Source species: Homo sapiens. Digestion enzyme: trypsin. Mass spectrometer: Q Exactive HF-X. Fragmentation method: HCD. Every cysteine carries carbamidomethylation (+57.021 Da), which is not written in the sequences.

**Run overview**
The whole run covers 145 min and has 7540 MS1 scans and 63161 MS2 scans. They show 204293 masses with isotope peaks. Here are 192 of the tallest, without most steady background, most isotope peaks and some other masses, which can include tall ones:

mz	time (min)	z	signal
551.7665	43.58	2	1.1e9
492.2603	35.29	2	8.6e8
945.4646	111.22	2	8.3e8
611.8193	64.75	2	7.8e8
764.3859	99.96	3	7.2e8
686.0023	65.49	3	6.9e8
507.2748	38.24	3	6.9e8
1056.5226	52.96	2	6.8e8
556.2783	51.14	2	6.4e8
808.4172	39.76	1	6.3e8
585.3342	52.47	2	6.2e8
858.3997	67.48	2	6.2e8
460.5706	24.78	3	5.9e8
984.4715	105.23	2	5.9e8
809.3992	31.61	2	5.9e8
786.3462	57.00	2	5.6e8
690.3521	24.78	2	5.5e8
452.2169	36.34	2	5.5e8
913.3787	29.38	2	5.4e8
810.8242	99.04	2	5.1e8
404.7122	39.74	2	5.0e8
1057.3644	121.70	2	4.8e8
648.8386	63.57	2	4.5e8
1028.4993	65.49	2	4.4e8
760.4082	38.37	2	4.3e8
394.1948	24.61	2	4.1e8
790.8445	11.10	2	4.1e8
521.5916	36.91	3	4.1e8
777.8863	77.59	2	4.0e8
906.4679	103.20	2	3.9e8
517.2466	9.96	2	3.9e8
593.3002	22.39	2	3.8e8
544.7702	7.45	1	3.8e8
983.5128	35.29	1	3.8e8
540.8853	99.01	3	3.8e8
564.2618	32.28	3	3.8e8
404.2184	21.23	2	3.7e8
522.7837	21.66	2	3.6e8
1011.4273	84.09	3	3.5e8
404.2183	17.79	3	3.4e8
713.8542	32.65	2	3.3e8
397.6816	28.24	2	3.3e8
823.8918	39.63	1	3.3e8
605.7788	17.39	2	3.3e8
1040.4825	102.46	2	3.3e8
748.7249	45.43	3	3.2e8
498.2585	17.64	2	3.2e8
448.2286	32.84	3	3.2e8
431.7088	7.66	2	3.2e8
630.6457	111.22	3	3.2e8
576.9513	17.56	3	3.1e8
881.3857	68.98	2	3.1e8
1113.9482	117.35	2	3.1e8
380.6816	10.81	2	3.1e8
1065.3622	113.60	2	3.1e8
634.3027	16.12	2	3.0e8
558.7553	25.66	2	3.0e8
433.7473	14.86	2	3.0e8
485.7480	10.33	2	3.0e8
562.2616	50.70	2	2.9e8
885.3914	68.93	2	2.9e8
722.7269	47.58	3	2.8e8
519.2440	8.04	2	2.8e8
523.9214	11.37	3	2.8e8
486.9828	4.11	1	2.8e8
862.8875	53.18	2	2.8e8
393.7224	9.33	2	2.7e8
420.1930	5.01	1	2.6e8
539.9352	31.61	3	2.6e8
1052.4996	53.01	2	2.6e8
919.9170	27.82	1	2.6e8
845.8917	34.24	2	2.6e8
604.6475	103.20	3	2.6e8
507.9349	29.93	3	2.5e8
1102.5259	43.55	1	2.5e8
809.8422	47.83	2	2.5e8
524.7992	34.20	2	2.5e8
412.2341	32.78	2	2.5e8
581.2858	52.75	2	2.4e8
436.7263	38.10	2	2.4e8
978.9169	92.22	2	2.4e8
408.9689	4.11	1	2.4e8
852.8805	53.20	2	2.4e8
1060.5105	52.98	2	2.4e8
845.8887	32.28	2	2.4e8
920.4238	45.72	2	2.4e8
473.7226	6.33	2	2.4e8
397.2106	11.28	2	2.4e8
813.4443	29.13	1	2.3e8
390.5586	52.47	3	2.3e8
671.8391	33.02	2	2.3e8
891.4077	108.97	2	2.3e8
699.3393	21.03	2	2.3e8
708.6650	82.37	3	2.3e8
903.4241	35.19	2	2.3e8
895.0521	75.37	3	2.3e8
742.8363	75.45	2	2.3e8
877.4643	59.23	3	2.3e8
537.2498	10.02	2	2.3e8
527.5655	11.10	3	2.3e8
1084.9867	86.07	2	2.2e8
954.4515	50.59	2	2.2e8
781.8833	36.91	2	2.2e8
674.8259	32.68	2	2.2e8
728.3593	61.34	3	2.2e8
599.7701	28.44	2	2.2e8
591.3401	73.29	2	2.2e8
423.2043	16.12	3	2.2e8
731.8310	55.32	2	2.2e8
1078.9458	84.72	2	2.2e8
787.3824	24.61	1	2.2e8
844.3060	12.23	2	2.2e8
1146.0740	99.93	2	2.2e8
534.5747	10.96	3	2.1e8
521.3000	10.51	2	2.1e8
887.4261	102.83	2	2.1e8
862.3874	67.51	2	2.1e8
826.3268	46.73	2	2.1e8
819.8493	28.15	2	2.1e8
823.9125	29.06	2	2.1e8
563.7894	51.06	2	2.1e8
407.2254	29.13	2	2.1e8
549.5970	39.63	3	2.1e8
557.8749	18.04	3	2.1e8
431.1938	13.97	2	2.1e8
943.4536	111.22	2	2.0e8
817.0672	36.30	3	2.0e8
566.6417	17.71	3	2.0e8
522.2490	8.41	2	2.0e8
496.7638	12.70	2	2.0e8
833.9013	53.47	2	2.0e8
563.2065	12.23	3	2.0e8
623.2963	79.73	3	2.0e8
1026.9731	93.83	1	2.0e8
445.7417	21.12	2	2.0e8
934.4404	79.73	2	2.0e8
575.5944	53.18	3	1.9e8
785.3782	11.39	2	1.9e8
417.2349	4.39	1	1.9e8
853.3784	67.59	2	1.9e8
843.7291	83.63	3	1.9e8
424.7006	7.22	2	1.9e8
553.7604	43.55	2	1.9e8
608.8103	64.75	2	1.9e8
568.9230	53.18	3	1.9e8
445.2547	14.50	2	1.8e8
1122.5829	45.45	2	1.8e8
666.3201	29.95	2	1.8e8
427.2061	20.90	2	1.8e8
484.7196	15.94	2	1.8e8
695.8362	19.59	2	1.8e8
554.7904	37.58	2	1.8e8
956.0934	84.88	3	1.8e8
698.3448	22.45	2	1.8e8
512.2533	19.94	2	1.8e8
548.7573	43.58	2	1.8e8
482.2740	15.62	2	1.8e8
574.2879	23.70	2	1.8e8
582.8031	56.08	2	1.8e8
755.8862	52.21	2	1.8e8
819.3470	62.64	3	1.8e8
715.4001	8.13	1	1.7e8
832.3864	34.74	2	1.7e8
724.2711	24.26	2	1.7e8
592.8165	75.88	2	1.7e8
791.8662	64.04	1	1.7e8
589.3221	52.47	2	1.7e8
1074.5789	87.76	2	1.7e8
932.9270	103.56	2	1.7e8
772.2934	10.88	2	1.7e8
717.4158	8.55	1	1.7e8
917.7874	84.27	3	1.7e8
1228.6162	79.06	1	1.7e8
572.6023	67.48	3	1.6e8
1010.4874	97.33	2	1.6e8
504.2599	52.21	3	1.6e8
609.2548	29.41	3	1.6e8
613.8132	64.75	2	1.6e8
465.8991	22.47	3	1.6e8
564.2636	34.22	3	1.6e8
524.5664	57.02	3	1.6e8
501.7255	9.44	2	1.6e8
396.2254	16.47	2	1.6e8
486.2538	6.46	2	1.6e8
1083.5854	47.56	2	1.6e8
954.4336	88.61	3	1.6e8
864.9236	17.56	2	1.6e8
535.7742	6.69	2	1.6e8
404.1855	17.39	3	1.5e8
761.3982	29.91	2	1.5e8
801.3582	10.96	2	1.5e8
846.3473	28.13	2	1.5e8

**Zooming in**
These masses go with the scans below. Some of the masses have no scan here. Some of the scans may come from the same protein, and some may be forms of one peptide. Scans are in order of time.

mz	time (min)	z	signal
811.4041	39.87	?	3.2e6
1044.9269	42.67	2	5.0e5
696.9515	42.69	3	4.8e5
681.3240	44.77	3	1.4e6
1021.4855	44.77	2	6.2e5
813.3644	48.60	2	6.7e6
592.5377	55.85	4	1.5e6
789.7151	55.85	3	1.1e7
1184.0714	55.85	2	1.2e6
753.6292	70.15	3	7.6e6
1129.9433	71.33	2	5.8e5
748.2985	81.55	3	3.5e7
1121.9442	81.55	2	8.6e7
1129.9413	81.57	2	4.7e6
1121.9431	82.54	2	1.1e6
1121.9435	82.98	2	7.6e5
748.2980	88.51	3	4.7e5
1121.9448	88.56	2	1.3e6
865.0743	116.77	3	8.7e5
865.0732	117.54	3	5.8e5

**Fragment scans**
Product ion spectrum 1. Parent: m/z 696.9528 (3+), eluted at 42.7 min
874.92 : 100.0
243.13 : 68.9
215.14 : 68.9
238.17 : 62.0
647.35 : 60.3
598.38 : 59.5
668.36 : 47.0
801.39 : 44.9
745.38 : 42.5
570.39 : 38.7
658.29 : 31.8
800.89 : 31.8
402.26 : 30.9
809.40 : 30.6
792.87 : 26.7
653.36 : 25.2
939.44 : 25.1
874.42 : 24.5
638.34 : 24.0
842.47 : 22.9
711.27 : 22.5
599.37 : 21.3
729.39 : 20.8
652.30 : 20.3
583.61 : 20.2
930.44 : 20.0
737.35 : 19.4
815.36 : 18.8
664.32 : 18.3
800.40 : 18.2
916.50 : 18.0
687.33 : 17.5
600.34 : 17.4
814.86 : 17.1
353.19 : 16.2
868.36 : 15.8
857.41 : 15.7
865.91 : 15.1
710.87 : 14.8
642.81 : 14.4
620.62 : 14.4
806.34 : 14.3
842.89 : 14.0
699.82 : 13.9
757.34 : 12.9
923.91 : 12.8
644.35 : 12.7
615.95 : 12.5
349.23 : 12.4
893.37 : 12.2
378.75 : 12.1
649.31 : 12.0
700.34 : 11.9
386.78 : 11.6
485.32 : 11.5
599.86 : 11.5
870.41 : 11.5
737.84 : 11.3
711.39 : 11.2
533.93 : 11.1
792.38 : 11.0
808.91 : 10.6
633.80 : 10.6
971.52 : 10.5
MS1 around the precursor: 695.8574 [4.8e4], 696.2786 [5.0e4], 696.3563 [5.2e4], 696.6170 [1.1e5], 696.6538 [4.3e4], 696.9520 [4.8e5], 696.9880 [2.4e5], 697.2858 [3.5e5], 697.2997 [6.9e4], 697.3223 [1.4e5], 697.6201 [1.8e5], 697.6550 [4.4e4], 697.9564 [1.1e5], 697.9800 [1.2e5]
Assignment: QSFDDNDS[+79.9663]EELEDK[+4.0251]DSK[+4.0251]
Match probability: 0.99
Runners-up: none found
Protein: Eukaryotic translation initiation factor 5B (EIF5B, O60841)
Ions assigned: 238.17: y2 | 353.19: y3 | 485.32: y4 | 600.34: y5 | 642.81: y11-H3PO4^2 | 699.82: y12-H3PO4^2 | 711.39: y6-H2O | 729.39: y6 | 757.34: y13-H3PO4^2 | 806.34: y13^2 | 814.86: y14-H3PO4^2 | 815.36: y14-H3PO4^2+i | 842.47: y7 | 971.52: y8

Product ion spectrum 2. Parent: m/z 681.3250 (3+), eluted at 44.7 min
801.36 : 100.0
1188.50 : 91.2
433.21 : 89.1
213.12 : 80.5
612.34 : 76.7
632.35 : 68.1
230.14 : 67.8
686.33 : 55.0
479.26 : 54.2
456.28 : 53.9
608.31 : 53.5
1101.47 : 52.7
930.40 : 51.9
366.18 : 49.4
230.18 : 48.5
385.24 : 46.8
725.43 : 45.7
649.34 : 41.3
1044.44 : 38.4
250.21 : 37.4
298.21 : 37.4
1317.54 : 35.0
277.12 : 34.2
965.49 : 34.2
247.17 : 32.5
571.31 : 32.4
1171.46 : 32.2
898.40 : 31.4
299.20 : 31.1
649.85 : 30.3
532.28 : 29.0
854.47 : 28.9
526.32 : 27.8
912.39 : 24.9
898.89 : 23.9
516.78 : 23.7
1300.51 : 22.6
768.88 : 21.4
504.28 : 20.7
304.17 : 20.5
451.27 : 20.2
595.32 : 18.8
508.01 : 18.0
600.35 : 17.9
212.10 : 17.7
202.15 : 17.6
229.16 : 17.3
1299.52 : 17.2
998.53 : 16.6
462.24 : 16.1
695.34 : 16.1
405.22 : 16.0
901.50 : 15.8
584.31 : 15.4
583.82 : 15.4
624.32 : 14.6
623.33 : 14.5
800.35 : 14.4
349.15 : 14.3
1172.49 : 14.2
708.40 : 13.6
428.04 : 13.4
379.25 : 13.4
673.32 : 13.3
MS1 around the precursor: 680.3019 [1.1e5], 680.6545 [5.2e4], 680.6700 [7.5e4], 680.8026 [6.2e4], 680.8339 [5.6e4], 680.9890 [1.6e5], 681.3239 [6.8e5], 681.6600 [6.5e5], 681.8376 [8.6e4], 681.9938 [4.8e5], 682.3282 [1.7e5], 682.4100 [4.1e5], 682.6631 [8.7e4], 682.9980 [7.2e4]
Assignment: NK[+4.0251]PGPNIESGNEDDDASFK[+4.0251]
Match probability: 0.99
Runners-up: none found
Protein: Eukaryotic translation initiation factor 5B (EIF5B, O60841)
Ions assigned: 212.10: internal PN | 229.16: b2-H2O | 230.14: b2-NH3 | 230.18: internal K[+4.0251]P | 247.17: b2 | 298.21: y2 | 366.18: internal PGPN | 385.24: y3 | 456.28: y4 | 479.26: internal PGPNI | 571.31: y5 | 595.32: b6-NH3 | 608.31: internal PGPNIE | 612.34: b6 | 686.33: y6 | 708.40: b7-NH3 | 725.43: b7 | 801.36: y7 | 854.47: b8 | 898.40: y17^2 | 912.39: y8-H2O | 930.40: y8 | 998.53: b10 | 1044.44: y9 | 1101.47: y10 | 1188.50: y11 | 1299.52: y12-H2O | 1300.51: y12-NH3 | 1317.54: y12

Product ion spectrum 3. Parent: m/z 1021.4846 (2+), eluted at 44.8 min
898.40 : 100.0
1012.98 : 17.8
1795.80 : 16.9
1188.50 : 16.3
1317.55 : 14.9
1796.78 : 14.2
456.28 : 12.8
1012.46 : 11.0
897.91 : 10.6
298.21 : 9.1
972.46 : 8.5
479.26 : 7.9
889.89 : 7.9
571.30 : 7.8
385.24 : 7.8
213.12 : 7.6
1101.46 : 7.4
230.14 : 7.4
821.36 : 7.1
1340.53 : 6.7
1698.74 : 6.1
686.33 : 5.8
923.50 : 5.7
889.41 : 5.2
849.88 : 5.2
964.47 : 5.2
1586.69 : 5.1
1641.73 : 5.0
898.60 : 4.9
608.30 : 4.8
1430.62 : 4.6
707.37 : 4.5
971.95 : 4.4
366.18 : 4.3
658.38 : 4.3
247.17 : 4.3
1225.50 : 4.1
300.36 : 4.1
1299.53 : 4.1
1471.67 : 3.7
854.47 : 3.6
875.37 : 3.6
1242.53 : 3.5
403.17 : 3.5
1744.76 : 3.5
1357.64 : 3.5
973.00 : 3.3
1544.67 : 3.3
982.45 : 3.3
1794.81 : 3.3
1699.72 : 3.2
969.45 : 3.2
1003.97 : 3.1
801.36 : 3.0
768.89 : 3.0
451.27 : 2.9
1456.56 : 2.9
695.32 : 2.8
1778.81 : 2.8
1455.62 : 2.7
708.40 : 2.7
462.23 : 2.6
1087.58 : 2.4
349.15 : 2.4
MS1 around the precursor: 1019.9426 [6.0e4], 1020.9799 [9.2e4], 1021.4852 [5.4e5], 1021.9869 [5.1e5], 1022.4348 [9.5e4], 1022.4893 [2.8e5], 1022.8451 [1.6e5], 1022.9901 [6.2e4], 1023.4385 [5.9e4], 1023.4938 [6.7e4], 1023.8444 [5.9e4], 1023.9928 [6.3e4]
The same neutral mass as scan 2, in a different charge state and at about the same time. Shared peaks include scan 2's y4, y5, y6, y7, y10, y11, y12 and y17^2.
Assignment: NK[+4.0251]PGPNIESGNEDDDASFK[+4.0251]
Match probability: 0.99
Runners-up: none found
Protein: Eukaryotic translation initiation factor 5B (EIF5B, O60841)
Ions assigned: 230.14: b2-NH3 | 247.17: b2 | 298.21: y2 | 366.18: internal PGPN | 385.24: y3 | 456.28: y4 | 479.26: internal PGPNI | 571.30: y5 | 608.30: internal PGPNIE | 686.33: y6 | 708.40: b7-NH3 | 801.36: y7 | 821.36: y15^2 | 849.88: y16^2 | 854.47: b8 | 889.41: y17-H2O^2 | 889.89: y17-NH3^2 | 898.40: y17^2 | 923.50: b9-H2O | 964.47: y18^2 | 1012.46: precursor-H2O^2 | 1012.98: precursor-NH3^2 | 1101.46: y10 | 1188.50: y11 | 1299.53: y12-H2O | 1317.55: y12 | 1430.62: y13 | 1471.67: b14 | 1544.67: y14 | 1586.69: b15 | 1641.73: y15 | 1698.74: y16 | 1744.76: b17 | 1795.80: y17

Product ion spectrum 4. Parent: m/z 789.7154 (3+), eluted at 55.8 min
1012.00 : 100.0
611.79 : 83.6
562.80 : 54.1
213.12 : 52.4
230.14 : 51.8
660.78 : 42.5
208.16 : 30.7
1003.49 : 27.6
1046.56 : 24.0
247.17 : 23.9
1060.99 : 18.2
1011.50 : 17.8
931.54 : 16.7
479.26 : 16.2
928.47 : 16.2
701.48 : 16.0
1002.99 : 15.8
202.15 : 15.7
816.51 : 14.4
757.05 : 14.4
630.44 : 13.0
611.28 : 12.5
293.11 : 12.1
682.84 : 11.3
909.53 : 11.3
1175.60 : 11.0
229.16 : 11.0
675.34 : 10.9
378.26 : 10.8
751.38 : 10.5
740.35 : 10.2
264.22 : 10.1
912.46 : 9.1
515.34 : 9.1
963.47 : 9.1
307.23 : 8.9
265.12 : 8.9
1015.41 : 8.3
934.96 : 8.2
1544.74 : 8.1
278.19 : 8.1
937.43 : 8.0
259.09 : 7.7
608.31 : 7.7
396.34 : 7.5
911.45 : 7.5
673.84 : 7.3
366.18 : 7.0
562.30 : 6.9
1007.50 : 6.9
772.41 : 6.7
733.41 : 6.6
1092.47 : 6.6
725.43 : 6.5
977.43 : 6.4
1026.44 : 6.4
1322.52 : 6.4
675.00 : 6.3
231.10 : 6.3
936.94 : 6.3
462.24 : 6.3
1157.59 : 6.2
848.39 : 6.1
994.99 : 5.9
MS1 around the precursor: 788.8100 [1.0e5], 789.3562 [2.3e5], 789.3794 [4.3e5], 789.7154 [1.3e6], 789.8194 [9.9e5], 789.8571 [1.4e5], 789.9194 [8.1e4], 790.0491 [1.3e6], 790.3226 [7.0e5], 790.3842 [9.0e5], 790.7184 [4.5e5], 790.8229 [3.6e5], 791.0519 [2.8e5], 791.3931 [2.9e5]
Compared with scan 2, the neutral mass is about 325.17 Da heavier. Recurring here: scan 2's b2 and b7. Shifted by that mass, divided by the ion's charge: that scan's y17^2 to 1060.99 (y19^2 here).
Assignment: NK[+4.0251]PGPNIES[+79.9663]GNEDDDASFK[+4.0251]IK[+4.0251]
Match probability: 0.99
Runners-up: none found
Protein: Eukaryotic translation initiation factor 5B (EIF5B, O60841)
Ions assigned: 229.16: b2-H2O | 230.14: b2-NH3 | 247.17: b2 | 264.22: y2 | 366.18: internal PGPN | 396.34: y3 | 479.26: internal PGPNI | 608.31: internal PGPNIE | 630.44: y5 | 673.84: y12^2 | 701.48: y6 | 725.43: b7 | 757.05: precursor-H3PO4^3 | 816.51: y7 | 931.54: y8 | 934.96: y17-H3PO4^2 | 937.43: b18-H3PO4^2 | 963.47: y18-H3PO4^2 | 1012.00: y19-H3PO4^2 | 1046.56: y9 | 1060.99: y19^2 | 1157.59: y10-H2O | 1175.60: y10 | 1544.74: y14-H3PO4

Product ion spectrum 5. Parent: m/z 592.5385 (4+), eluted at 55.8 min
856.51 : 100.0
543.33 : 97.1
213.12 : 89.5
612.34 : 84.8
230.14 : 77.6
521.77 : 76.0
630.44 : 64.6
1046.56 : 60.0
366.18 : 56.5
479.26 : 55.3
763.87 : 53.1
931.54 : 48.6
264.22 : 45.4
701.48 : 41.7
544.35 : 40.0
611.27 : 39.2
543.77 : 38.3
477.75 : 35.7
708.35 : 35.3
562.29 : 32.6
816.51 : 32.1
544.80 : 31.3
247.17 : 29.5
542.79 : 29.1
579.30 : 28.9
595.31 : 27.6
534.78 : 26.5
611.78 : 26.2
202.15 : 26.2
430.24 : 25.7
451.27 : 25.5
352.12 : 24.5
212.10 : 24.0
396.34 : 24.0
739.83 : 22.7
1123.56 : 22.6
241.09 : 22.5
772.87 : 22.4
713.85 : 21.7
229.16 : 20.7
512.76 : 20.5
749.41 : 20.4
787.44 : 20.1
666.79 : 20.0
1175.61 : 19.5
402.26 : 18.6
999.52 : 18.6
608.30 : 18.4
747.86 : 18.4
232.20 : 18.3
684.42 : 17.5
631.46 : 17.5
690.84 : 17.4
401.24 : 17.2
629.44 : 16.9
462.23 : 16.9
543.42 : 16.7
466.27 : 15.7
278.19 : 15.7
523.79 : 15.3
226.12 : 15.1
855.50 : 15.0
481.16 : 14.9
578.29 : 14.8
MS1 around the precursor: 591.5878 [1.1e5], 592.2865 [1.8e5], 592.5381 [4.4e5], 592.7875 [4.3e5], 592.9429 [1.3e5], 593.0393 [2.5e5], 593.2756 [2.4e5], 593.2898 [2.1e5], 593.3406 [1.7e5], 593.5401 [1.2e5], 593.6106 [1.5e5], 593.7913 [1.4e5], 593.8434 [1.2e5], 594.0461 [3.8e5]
Same neutral mass as scan 4, at another charge and at about the same time. Recurring here: scan 4's y2, y3, y5, y6, y7, y8, y9 and y10.
Assignment: NK[+4.0251]PGPNIES[+79.9663]GNEDDDASFK[+4.0251]IK[+4.0251]
Match probability: 0.99
Runners-up: none found
Protein: Eukaryotic translation initiation factor 5B (EIF5B, O60841)
Ions assigned: 229.16: b2-H2O | 230.14: b2-NH3 | 247.17: b2 | 264.22: y2 | 366.18: internal PGPN | 396.34: y3 | 401.24: b4 | 466.27: y8^2 | 479.26: internal PGPNI | 523.79: y9^2 | 543.42: y4 | 579.30: y10-H2O^2 | 595.31: b6-NH3 | 608.30: internal PGPNIE | 612.34: b6 | 630.44: y5 | 701.48: y6 | 708.35: y13-H3PO4^2 | 772.87: y14-H3PO4^2 | 816.51: y7 | 931.54: y8 | 1046.56: y9 | 1175.61: y10

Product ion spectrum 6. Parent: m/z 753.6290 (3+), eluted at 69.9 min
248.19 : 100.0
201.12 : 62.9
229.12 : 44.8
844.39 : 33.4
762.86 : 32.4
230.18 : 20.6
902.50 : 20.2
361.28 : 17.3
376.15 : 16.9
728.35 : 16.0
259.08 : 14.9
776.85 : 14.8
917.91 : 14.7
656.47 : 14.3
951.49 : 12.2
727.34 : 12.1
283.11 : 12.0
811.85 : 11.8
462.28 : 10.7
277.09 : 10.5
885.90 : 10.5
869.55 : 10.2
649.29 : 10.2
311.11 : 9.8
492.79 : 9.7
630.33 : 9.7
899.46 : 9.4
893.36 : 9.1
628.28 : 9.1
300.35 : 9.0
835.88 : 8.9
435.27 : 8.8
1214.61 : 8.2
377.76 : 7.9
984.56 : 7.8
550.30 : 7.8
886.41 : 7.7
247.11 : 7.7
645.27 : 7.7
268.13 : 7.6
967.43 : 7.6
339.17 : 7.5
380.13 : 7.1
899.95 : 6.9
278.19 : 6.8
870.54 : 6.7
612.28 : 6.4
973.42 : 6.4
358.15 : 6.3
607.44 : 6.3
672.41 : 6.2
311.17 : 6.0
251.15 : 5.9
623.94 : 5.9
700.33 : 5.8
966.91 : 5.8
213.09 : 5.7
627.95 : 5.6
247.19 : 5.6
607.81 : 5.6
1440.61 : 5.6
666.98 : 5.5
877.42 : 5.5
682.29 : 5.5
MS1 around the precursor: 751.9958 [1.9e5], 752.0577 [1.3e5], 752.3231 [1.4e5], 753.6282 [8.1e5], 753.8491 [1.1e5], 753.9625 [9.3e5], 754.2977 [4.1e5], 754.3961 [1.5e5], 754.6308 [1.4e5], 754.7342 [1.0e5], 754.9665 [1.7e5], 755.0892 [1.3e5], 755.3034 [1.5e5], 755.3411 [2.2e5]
Assignment: VEM[+15.9949]YS[+79.9663]GS[+79.9663]DDDDDFNK[+4.0251]LPK[+4.0251]
Match probability: 0.95
Runners-up: none found
Protein: Eukaryotic translation initiation factor 5B (EIF5B, O60841)
Ions assigned: 201.12: a2 | 229.12: b2 | 230.18: y2-H2O | 248.19: y2 | 259.08: internal EM[+15.9949]-H2O | 277.09: internal EM[+15.9949] | 283.11: internal M[+15.9949]Y-CO | 311.11: internal M[+15.9949]Y | 358.15: b3-H2O | 361.28: y3 | 376.15: b3 | 377.76: y6^2 | 435.27: y7^2 | 492.79: y8^2 | 550.30: y9^2 | 607.44: y5 | 607.81: y10^2 | 728.35: y13-H3PO4^2 | 811.85: y14-H3PO4^2 | 869.55: y7 | 893.36: y15-H3PO4^2 | 966.91: y16-H3PO4^2 | 984.56: y8 | 1214.61: y10

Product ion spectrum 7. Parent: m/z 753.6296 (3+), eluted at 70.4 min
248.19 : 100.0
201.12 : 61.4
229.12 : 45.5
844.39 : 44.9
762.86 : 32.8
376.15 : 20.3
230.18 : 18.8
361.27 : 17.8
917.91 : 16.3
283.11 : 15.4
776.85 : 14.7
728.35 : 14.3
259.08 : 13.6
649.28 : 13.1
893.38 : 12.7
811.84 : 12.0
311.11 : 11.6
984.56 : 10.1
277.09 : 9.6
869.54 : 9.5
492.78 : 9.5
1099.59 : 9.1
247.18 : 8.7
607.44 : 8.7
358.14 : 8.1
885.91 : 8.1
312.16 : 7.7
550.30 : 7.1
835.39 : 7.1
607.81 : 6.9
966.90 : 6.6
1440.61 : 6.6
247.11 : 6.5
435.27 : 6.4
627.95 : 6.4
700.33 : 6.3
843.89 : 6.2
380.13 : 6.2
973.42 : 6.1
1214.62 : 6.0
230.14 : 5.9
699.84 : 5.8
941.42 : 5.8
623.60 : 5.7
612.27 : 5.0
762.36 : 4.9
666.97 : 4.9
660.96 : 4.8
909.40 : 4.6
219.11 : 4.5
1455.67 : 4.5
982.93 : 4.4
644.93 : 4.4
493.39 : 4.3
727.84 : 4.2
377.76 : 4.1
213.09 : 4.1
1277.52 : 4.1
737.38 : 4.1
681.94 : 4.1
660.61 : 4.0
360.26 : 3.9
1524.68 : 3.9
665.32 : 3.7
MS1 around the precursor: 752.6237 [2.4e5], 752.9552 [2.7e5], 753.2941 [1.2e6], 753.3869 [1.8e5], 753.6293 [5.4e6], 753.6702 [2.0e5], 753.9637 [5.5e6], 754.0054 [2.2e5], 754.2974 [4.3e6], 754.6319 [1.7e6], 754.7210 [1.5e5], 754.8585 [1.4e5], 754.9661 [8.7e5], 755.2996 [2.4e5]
The same precursor as scan 6 and at about the same time. The peaks in common include that scan's y6^2, y7, y7^2, y8, y8^2, y9^2, y10 and y10^2.
Assignment: VEM[+15.9949]YS[+79.9663]GS[+79.9663]DDDDDFNK[+4.0251]LPK[+4.0251]
Match probability: 0.95
Runners-up: none found
Protein: Eukaryotic translation initiation factor 5B (EIF5B, O60841)
Ions assigned: 201.12: a2 | 229.12: b2 | 230.18: y2-H2O | 248.19: y2 | 259.08: internal EM[+15.9949]-H2O | 277.09: internal EM[+15.9949] | 283.11: internal M[+15.9949]Y-CO | 311.11: internal M[+15.9949]Y | 312.16: b3-CH4SO | 358.14: b3-H2O | 361.27: y3 | 376.15: b3 | 377.76: y6^2 | 435.27: y7^2 | 492.78: y8^2 | 493.39: y4 | 550.30: y9^2 | 607.44: y5 | 607.81: y10^2 | 665.32: y11^2 | 699.84: y12-H3PO4^2 | 700.33: y12-H3PO4^2+i | 728.35: y13-H3PO4^2 | 811.84: y14-H3PO4^2 | 869.54: y7 | 893.38: y15-H3PO4^2 | 966.90: y16-H3PO4^2 | 984.56: y8 | 1099.59: y9 | 1214.62: y10 | 1455.67: y13-H3PO4

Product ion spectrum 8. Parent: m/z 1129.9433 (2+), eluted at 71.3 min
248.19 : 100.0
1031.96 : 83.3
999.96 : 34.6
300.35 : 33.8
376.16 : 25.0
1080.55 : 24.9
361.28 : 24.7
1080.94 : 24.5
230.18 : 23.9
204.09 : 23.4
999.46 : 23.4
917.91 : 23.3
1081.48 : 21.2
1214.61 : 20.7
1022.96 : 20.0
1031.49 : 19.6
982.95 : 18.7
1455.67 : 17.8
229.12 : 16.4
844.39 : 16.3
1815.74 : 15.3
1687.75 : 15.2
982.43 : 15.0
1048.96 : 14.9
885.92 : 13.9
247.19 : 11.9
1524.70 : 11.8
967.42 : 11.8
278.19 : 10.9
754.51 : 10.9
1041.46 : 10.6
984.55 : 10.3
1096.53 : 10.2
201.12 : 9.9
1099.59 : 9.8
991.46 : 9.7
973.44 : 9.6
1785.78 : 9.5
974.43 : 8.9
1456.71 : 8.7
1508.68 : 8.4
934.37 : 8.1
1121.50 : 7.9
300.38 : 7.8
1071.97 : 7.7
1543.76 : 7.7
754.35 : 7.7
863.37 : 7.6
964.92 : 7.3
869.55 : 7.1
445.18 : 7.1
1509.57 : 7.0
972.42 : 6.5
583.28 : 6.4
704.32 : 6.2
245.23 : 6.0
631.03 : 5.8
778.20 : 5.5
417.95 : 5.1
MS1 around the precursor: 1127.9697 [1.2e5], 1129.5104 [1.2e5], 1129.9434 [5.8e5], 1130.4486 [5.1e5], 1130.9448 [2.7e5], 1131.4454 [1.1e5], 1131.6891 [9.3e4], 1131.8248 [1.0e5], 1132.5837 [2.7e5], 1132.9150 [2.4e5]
The same neutral mass as scan 7, in a different charge state. Shared peaks include scan 7's b2, b3, y2, y3, y7, y8, y9 and y10.
Assignment: VEM[+15.9949]YS[+79.9663]GS[+79.9663]DDDDDFNK[+4.0251]LPK[+4.0251]
Match probability: 0.75
Runners-up: VEM[+15.9949]Y[+79.9663]S[+79.9663]GSDDDDDFNK[+4.0251]LPK[+4.0251] (confidence 0.15); VEM[+15.9949]Y[+79.9663]SGS[+79.9663]DDDDDFNK[+4.0251]LPK[+4.0251] (confidence 0.10)
Protein: Eukaryotic translation initiation factor 5B (EIF5B, O60841)
Ions assigned, taking the likeliest candidate: 201.12: a2 | 229.12: b2 | 230.18: y2-H2O | 248.19: y2 | 361.28: y3 | 376.16: b3 | 754.51: y6 | 869.55: y7 | 984.55: y8 | 1080.94: precursor-H3PO4^2 | 1099.59: y9 | 1214.61: y10 | 1455.67: y13-H3PO4 | 1785.78: y15-H3PO4

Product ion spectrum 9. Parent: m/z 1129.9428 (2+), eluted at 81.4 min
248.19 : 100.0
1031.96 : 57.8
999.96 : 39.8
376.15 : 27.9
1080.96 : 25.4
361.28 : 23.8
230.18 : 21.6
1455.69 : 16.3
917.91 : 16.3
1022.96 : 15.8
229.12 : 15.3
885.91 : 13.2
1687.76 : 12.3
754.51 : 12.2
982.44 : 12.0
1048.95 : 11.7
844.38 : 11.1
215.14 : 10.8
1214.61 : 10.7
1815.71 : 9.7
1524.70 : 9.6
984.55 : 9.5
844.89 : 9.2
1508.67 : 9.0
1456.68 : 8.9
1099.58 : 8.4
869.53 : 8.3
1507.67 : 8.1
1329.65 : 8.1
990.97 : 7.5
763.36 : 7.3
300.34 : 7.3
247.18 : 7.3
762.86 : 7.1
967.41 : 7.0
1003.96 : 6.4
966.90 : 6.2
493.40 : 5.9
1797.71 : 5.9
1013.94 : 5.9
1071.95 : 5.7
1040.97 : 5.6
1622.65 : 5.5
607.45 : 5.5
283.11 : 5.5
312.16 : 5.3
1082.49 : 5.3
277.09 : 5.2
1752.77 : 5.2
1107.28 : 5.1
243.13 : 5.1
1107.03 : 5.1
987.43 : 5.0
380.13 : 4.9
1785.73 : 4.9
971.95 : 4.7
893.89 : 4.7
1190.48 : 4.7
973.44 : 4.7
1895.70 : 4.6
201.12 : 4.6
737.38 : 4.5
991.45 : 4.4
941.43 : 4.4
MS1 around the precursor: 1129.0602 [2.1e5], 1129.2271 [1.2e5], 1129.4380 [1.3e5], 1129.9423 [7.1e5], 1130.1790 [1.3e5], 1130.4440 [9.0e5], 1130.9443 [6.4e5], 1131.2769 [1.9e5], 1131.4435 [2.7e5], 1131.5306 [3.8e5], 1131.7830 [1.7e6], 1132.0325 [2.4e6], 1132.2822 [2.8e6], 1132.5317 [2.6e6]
The same neutral mass as scan 7, in a different charge state, but 11 min later. Recurring here: scan 7's y2, y3, y4, y5, y7, y8, y9 and y10.
Assignment: VEM[+15.9949]YS[+79.9663]GS[+79.9663]DDDDDFNK[+4.0251]LPK[+4.0251]
Match probability: 0.70
Runners-up: VEM[+15.9949]Y[+79.9663]S[+79.9663]GSDDDDDFNK[+4.0251]LPK[+4.0251] (confidence 0.15); VEM[+15.9949]Y[+79.9663]SGS[+79.9663]DDDDDFNK[+4.0251]LPK[+4.0251] (confidence 0.10)
Protein: Eukaryotic translation initiation factor 5B (EIF5B, O60841)
Ions assigned, taking the likeliest candidate: 201.12: a2 | 229.12: b2 | 230.18: y2-H2O | 248.19: y2 | 277.09: internal EM[+15.9949] | 312.16: b3-CH4SO | 361.28: y3 | 376.15: b3 | 493.40: y4 | 607.45: y5 | 754.51: y6 | 869.53: y7 | 966.90: y16-H3PO4^2 | 984.55: y8 | 1080.96: precursor-H3PO4^2 | 1099.58: y9 | 1214.61: y10 | 1329.65: y11 | 1455.69: y13-H3PO4 | 1785.73: y15-H3PO4

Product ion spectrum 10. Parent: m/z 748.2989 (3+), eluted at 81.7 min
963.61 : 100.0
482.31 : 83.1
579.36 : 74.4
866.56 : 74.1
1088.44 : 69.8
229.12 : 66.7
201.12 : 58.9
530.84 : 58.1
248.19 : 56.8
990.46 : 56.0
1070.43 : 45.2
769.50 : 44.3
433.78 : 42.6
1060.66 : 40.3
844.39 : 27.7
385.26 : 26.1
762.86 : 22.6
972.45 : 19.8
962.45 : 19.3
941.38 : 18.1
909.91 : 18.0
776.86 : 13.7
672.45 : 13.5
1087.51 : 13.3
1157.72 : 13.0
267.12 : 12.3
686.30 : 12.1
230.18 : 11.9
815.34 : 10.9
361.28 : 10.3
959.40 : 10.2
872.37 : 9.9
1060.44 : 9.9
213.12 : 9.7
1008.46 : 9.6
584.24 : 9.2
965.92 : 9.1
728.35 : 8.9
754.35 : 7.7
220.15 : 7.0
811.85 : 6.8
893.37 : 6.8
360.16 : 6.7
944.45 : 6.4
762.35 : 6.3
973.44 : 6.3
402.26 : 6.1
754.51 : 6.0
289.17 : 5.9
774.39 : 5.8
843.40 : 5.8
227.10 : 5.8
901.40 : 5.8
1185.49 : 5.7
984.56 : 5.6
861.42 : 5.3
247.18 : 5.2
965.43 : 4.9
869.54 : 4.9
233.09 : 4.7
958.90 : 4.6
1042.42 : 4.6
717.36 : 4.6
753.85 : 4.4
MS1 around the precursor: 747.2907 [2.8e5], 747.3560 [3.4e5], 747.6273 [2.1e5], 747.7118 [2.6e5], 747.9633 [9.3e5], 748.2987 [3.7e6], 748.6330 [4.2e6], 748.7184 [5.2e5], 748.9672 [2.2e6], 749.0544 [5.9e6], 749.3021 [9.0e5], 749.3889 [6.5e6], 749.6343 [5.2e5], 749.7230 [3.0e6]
Compared with scan 6, this peptide measures about 15.99 Da lighter. Recurring here: scan 6's b2, y2, y3, y7 and y8. Shifted by that mass: scan 6's b3 to 360.16.
Assignment: VEMYS[+79.9663]GS[+79.9663]DDDDDFNK[+4.0251]LPK[+4.0251]
Match probability: 0.90
Runners-up: none found
Protein: Eukaryotic translation initiation factor 5B (EIF5B, O60841)
Ions assigned: 201.12: a2 | 229.12: b2 | 230.18: y2-H2O | 248.19: y2 | 360.16: b3 | 361.28: y3 | 728.35: y13-H3PO4^2 | 754.51: y6 | 811.85: y14-H3PO4^2 | 869.54: y7 | 893.37: y15-H3PO4^2 | 958.90: y16-H3PO4^2 | 984.56: y8

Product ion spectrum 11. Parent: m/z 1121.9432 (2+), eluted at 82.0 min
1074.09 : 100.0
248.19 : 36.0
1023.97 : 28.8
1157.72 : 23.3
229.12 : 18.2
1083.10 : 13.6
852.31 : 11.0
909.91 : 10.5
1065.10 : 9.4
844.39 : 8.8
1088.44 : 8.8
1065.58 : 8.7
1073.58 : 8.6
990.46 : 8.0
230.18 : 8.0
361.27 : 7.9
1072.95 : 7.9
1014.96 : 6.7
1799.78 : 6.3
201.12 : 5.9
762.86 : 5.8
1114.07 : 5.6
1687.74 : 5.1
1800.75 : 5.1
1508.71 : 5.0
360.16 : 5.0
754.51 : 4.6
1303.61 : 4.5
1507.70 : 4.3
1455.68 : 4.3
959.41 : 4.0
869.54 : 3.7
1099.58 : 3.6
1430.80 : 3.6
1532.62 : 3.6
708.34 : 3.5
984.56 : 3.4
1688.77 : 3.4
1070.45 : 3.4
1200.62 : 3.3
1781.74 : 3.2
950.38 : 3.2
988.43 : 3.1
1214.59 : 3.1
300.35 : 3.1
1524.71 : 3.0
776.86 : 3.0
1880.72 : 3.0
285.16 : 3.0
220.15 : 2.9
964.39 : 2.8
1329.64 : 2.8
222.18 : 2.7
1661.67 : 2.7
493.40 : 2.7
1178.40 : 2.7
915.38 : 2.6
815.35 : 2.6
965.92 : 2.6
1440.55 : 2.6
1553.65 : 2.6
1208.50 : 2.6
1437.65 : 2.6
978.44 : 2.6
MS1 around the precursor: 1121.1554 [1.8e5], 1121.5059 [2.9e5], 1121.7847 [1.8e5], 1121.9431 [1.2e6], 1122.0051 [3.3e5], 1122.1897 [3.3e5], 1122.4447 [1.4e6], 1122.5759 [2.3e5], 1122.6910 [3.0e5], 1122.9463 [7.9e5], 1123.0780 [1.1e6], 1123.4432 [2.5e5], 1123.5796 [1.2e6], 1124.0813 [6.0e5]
The same neutral mass as scan 10, in a different charge state and at about the same time. Recurring here: scan 10's b2, b3, y2, y3, y6, y7 and y8.
Assignment: VEMYS[+79.9663]GS[+79.9663]DDDDDFNK[+4.0251]LPK[+4.0251]
Match probability: 0.75
Runners-up: VEMY[+79.9663]SGS[+79.9663]DDDDDFNK[+4.0251]LPK[+4.0251] (confidence 0.15); VEMY[+79.9663]S[+79.9663]GSDDDDDFNK[+4.0251]LPK[+4.0251] (confidence 0.05)
Protein: Eukaryotic translation initiation factor 5B (EIF5B, O60841)
Ions assigned, taking the likeliest candidate: 201.12: a2 | 229.12: b2 | 230.18: y2-H2O | 248.19: y2 | 360.16: b3 | 361.27: y3 | 493.40: y4 | 754.51: y6 | 852.31: y14-NH3^2 | 869.54: y7 | 984.56: y8 | 1072.95: precursor-H3PO4^2 | 1099.58: y9 | 1214.59: y10 | 1329.64: y11 | 1455.68: y13-H3PO4 | 1553.65: y13

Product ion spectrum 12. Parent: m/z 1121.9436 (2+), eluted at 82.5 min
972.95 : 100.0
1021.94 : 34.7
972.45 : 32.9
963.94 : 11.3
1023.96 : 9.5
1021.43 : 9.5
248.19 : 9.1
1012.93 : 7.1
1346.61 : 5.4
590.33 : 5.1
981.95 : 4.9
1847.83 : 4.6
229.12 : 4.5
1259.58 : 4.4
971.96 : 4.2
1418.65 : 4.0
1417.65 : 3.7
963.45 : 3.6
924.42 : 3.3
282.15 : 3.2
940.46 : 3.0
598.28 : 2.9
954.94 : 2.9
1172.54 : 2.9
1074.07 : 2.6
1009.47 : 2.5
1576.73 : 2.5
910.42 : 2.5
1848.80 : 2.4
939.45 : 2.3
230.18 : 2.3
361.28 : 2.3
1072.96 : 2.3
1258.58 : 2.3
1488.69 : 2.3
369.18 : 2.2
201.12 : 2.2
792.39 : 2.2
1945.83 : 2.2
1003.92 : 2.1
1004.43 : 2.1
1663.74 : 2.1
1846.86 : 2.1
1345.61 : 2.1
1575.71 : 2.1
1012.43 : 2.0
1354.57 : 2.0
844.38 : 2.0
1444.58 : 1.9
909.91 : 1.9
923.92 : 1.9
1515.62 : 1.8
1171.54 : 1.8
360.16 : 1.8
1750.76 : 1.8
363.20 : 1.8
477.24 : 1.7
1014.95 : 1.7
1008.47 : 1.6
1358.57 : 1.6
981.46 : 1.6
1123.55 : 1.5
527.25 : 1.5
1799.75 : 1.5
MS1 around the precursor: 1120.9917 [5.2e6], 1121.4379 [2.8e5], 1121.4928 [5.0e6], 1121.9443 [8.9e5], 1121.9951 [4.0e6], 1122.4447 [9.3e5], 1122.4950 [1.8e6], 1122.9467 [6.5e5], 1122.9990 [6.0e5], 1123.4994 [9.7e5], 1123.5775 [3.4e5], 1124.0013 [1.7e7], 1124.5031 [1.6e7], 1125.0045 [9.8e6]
Assignment: VEMYS[+79.9663]GS[+79.9663]DDDDDFNK[+4.0251]LPK[+4.0251]
Match probability: 0.20
Runners-up: VEMY[+79.9663]SGS[+79.9663]DDDDDFNK[+4.0251]LPK[+4.0251] (confidence 0.15); VEMY[+79.9663]S[+79.9663]GSDDDDDFNK[+4.0251]LPK[+4.0251] (confidence 0.10)
Protein: Eukaryotic translation initiation factor 5B (EIF5B, O60841), if the peptide is right
Ions assigned, taking the likeliest candidate: 201.12: a2 | 229.12: b2 | 230.18: y2-H2O | 248.19: y2 | 360.16: b3 | 361.28: y3 | 1072.96: precursor-H3PO4^2

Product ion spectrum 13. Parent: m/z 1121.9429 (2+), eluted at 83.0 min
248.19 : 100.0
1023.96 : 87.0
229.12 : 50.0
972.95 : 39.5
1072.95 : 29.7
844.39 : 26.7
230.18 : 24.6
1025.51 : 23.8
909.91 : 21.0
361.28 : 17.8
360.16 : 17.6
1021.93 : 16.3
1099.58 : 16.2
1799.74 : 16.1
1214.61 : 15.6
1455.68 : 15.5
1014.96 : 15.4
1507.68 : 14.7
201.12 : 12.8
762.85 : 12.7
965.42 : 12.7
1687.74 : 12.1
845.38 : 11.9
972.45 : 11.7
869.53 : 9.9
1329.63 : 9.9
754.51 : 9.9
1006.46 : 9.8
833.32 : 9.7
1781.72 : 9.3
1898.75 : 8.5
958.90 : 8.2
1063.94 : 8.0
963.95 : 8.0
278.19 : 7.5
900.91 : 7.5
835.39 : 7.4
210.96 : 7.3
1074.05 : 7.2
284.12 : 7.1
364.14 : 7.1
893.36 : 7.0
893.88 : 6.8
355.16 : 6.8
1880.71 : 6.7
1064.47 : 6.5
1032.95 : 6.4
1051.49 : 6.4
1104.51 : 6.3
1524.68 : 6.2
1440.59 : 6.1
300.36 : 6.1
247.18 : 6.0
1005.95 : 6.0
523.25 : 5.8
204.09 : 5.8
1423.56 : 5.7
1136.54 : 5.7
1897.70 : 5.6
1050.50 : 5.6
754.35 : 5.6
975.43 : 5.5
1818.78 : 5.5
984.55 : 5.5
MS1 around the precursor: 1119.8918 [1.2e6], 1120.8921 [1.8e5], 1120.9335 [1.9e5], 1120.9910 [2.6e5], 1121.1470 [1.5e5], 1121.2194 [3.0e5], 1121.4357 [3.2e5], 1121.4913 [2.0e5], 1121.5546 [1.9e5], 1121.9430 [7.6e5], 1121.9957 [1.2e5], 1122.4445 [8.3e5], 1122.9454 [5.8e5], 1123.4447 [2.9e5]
The same neutral mass as scan 10, at another charge. Recurring here: that scan's b2, b3, y2, y3, y6, y7 and y8.
Assignment: VEMYS[+79.9663]GS[+79.9663]DDDDDFNK[+4.0251]LPK[+4.0251]
Match probability: 0.75
Runners-up: VEMY[+79.9663]S[+79.9663]GSDDDDDFNK[+4.0251]LPK[+4.0251] (confidence 0.15); VEMY[+79.9663]SGS[+79.9663]DDDDDFNK[+4.0251]LPK[+4.0251] (confidence 0.05)
Protein: Eukaryotic translation initiation factor 5B (EIF5B, O60841)
Ions assigned, taking the likeliest candidate: 201.12: a2 | 229.12: b2 | 230.18: y2-H2O | 248.19: y2 | 360.16: b3 | 361.28: y3 | 754.51: y6 | 869.53: y7 | 893.36: y15-H3PO4^2 | 958.90: y16-H3PO4^2 | 984.55: y8 | 1072.95: precursor-H3PO4^2 | 1099.58: y9 | 1214.61: y10 | 1329.63: y11 | 1455.68: y13-H3PO4 | 1897.70: b16-H3PO4

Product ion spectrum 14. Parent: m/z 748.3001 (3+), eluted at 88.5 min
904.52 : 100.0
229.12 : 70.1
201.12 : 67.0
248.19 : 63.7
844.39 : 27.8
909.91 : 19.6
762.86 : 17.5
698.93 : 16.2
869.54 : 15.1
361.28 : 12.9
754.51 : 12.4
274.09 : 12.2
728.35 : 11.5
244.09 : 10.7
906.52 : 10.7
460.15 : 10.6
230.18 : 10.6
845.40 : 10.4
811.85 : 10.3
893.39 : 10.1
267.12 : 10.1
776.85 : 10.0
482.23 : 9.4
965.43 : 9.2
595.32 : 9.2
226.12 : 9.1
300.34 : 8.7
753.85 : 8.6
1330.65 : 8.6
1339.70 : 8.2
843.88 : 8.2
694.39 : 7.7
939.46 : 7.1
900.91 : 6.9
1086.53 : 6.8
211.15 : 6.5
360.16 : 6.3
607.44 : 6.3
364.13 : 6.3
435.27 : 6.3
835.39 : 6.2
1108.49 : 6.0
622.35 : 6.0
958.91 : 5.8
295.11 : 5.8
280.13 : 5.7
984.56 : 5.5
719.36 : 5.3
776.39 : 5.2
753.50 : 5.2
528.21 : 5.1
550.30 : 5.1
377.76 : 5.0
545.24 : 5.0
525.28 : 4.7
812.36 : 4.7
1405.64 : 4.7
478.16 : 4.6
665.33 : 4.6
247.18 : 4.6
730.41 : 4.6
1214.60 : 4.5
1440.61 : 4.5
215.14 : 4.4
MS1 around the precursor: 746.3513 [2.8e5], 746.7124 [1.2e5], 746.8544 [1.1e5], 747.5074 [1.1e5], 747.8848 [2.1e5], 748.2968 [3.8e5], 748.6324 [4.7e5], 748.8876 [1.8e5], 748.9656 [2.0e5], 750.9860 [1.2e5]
Same precursor as scan 10, but 7 min later. Recurring here: scan 10's b2, b3, y2, y3, y6, y7 and y8.
Assignment: VEMYS[+79.9663]GS[+79.9663]DDDDDFNK[+4.0251]LPK[+4.0251]
Match probability: 0.98
Runners-up: none found
Protein: Eukaryotic translation initiation factor 5B (EIF5B, O60841)
Ions assigned: 201.12: a2 | 211.15: internal LP | 229.12: b2 | 230.18: y2-H2O | 248.19: y2 | 267.12: internal MY-CO | 295.11: internal MY | 360.16: b3 | 361.28: y3 | 377.76: y6^2 | 435.27: y7^2 | 550.30: y9^2 | 607.44: y5 | 665.33: y11^2 | 728.35: y13-H3PO4^2 | 754.51: y6 | 811.85: y14-H3PO4^2 | 869.54: y7 | 893.39: y15-H3PO4^2 | 984.56: y8

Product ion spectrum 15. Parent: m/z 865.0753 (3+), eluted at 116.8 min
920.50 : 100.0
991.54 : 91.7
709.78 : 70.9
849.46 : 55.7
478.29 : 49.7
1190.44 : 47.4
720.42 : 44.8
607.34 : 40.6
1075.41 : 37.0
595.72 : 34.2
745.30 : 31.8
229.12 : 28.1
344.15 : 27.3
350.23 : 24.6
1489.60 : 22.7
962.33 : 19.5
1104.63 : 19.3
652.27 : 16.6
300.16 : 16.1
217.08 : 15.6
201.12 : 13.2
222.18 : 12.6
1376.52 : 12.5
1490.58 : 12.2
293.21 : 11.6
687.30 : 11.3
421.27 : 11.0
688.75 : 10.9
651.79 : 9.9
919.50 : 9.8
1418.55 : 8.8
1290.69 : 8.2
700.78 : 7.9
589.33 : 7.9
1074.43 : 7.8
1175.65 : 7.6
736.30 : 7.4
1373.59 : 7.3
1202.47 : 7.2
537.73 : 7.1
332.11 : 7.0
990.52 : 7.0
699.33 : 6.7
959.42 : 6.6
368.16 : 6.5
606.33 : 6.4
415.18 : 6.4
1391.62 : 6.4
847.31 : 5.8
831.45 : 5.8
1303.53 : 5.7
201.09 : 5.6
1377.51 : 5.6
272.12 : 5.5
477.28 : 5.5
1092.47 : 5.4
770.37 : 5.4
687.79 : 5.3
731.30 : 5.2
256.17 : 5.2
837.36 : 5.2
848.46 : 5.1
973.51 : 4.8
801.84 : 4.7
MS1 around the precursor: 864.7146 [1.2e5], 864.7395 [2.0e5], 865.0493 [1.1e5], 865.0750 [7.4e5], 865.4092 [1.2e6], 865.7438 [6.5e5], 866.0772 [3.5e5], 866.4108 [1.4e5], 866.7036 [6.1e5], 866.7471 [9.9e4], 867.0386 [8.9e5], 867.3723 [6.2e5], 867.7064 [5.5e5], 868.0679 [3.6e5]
Assignment: SEDS[+79.9663]TK[+4.0251]DDIDLDALAAEIEGAGAAK[+4.0251]
Match probability: 0.70
Runners-up: SEDST[+79.9663]K[+4.0251]DDIDLDALAAEIEGAGAAK[+4.0251] (confidence 0.30)
Protein: Eukaryotic translation initiation factor 5B (EIF5B, O60841)
Ions assigned, taking the likeliest candidate: 201.09: internal AE | 201.12: internal DI-CO | 217.08: b2 | 222.18: y2 | 229.12: internal DI | 256.17: internal ALA | 272.12: internal AAE | 293.21: y3 | 300.16: internal LDA | 332.11: b3 | 344.15: internal DDI | 350.23: y4 | 415.18: internal DLDA | 421.27: y5 | 478.29: y6 | 589.33: y7-H2O | 595.72: b10^2 | 607.34: y7 | 700.78: b12-H2O^2 | 709.78: b12^2 | 720.42: y8 | 736.30: b13-H2O^2 | 745.30: b13^2 | 801.84: b14^2 | 831.45: y9-H2O | 837.36: b15^2 | 847.31: b7 | 849.46: y9 | 920.50: y10 | 962.33: b8 | 991.54: y11 | 1075.41: b9 | 1092.47: b10-H3PO4 | 1104.63: y12 | 1175.65: y13 | 1190.44: b10 | 1290.69: y14 | 1303.53: b11 | 1391.62: b13-H3PO4 | 1418.55: b12 | 1489.60: b13

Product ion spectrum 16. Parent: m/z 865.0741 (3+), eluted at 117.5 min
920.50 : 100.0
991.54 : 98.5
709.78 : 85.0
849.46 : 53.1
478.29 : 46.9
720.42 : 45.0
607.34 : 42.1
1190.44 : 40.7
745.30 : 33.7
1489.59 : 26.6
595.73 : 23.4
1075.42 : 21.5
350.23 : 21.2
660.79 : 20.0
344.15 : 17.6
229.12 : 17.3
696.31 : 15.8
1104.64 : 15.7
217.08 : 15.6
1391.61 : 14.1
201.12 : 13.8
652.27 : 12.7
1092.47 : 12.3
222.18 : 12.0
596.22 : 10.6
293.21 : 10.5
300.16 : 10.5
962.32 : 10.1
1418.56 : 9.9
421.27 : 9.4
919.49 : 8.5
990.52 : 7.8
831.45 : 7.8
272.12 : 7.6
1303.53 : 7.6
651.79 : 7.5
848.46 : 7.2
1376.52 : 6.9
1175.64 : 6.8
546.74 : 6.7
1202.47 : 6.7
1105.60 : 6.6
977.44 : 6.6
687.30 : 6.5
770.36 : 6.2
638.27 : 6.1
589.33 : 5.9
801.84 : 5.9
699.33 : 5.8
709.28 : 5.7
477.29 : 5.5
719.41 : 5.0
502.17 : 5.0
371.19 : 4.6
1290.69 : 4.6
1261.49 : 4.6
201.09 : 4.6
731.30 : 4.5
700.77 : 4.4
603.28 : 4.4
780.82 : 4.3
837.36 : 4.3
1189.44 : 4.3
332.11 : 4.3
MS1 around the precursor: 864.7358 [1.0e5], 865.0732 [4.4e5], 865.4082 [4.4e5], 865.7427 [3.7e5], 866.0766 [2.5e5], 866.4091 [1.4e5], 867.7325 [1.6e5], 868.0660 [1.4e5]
Assignment: SEDS[+79.9663]TK[+4.0251]DDIDLDALAAEIEGAGAAK[+4.0251]
Match probability: 0.70
Runners-up: SEDST[+79.9663]K[+4.0251]DDIDLDALAAEIEGAGAAK[+4.0251] (confidence 0.25)
Protein: Eukaryotic translation initiation factor 5B (EIF5B, O60841)
Ions assigned, taking the likeliest candidate: 201.09: internal AE | 201.12: internal DI-CO | 217.08: b2 | 222.18: y2 | 229.12: internal DI | 272.12: internal AAE | 293.21: y3 | 300.16: internal LDA | 332.11: b3 | 344.15: internal DDI | 350.23: y4 | 371.19: internal DALA | 421.27: y5 | 478.29: y6 | 502.17: b5-H3PO4 | 546.74: b10-H3PO4^2 | 589.33: y7-H2O | 595.73: b10^2 | 603.28: b11-H3PO4^2 | 607.34: y7 | 652.27: b11^2 | 660.79: b12-H3PO4^2 | 696.31: b13-H3PO4^2 | 700.77: b12-H2O^2 | 709.78: b12^2 | 720.42: y8 | 745.30: b13^2 | 801.84: b14^2 | 831.45: y9-H2O | 837.36: b15^2 | 849.46: y9 | 920.50: y10 | 977.44: b9-H3PO4 | 991.54: y11 | 1075.42: b9 | 1092.47: b10-H3PO4 | 1190.44: b10 | 1290.69: y14 | 1303.53: b11 | 1391.61: b13-H3PO4 | 1418.56: b12 | 1489.59: b13

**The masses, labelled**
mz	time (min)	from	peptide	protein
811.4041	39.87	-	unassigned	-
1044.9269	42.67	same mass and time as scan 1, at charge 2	QSFDDNDS[+79.9663]EELEDK[+4.0251]DSK[+4.0251]	EIF5B
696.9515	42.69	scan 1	QSFDDNDS[+79.9663]EELEDK[+4.0251]DSK[+4.0251]	EIF5B
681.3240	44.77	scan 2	NK[+4.0251]PGPNIESGNEDDDASFK[+4.0251]	EIF5B
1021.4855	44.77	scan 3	NK[+4.0251]PGPNIESGNEDDDASFK[+4.0251]	EIF5B
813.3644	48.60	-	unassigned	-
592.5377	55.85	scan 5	NK[+4.0251]PGPNIES[+79.9663]GNEDDDASFK[+4.0251]IK[+4.0251]	EIF5B
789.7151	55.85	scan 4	NK[+4.0251]PGPNIES[+79.9663]GNEDDDASFK[+4.0251]IK[+4.0251]	EIF5B
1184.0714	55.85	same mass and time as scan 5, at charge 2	NK[+4.0251]PGPNIES[+79.9663]GNEDDDASFK[+4.0251]IK[+4.0251]	EIF5B
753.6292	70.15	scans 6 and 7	VEM[+15.9949]YS[+79.9663]GS[+79.9663]DDDDDFNK[+4.0251]LPK[+4.0251]	EIF5B
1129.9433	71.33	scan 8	VEM[+15.9949]YS[+79.9663]GS[+79.9663]DDDDDFNK[+4.0251]LPK[+4.0251] (site uncertain)	EIF5B
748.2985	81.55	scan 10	VEMYS[+79.9663]GS[+79.9663]DDDDDFNK[+4.0251]LPK[+4.0251]	EIF5B
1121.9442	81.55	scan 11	VEMYS[+79.9663]GS[+79.9663]DDDDDFNK[+4.0251]LPK[+4.0251] (site uncertain)	EIF5B
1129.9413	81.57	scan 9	VEM[+15.9949]YS[+79.9663]GS[+79.9663]DDDDDFNK[+4.0251]LPK[+4.0251] (site uncertain)	EIF5B
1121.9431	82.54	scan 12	VEMYS[+79.9663]GS[+79.9663]DDDDDFNK[+4.0251]LPK[+4.0251] (only a guess)	EIF5B, if the peptide is right
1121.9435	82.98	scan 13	VEMYS[+79.9663]GS[+79.9663]DDDDDFNK[+4.0251]LPK[+4.0251] (site uncertain)	EIF5B
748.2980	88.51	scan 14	VEMYS[+79.9663]GS[+79.9663]DDDDDFNK[+4.0251]LPK[+4.0251]	EIF5B
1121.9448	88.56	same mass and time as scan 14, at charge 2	VEMYS[+79.9663]GS[+79.9663]DDDDDFNK[+4.0251]LPK[+4.0251]	EIF5B
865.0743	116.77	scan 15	SEDS[+79.9663]TK[+4.0251]DDIDLDALAAEIEGAGAAK[+4.0251] (site uncertain)	EIF5B
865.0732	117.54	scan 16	SEDS[+79.9663]TK[+4.0251]DDIDLDALAAEIEGAGAAK[+4.0251] (site uncertain)	EIF5B

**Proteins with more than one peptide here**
- Scans 1, 2, 3, 4, 5, 6, 7, 8, 9, 10, 11, 13, 14, 15 and 16: 5 peptides of Eukaryotic translation initiation factor 5B (EIF5B, O60841). These scans cover residues 9-33, 106-122, 131-148 and 206-226 of its 1220 residues. Scan 12 may belong here too.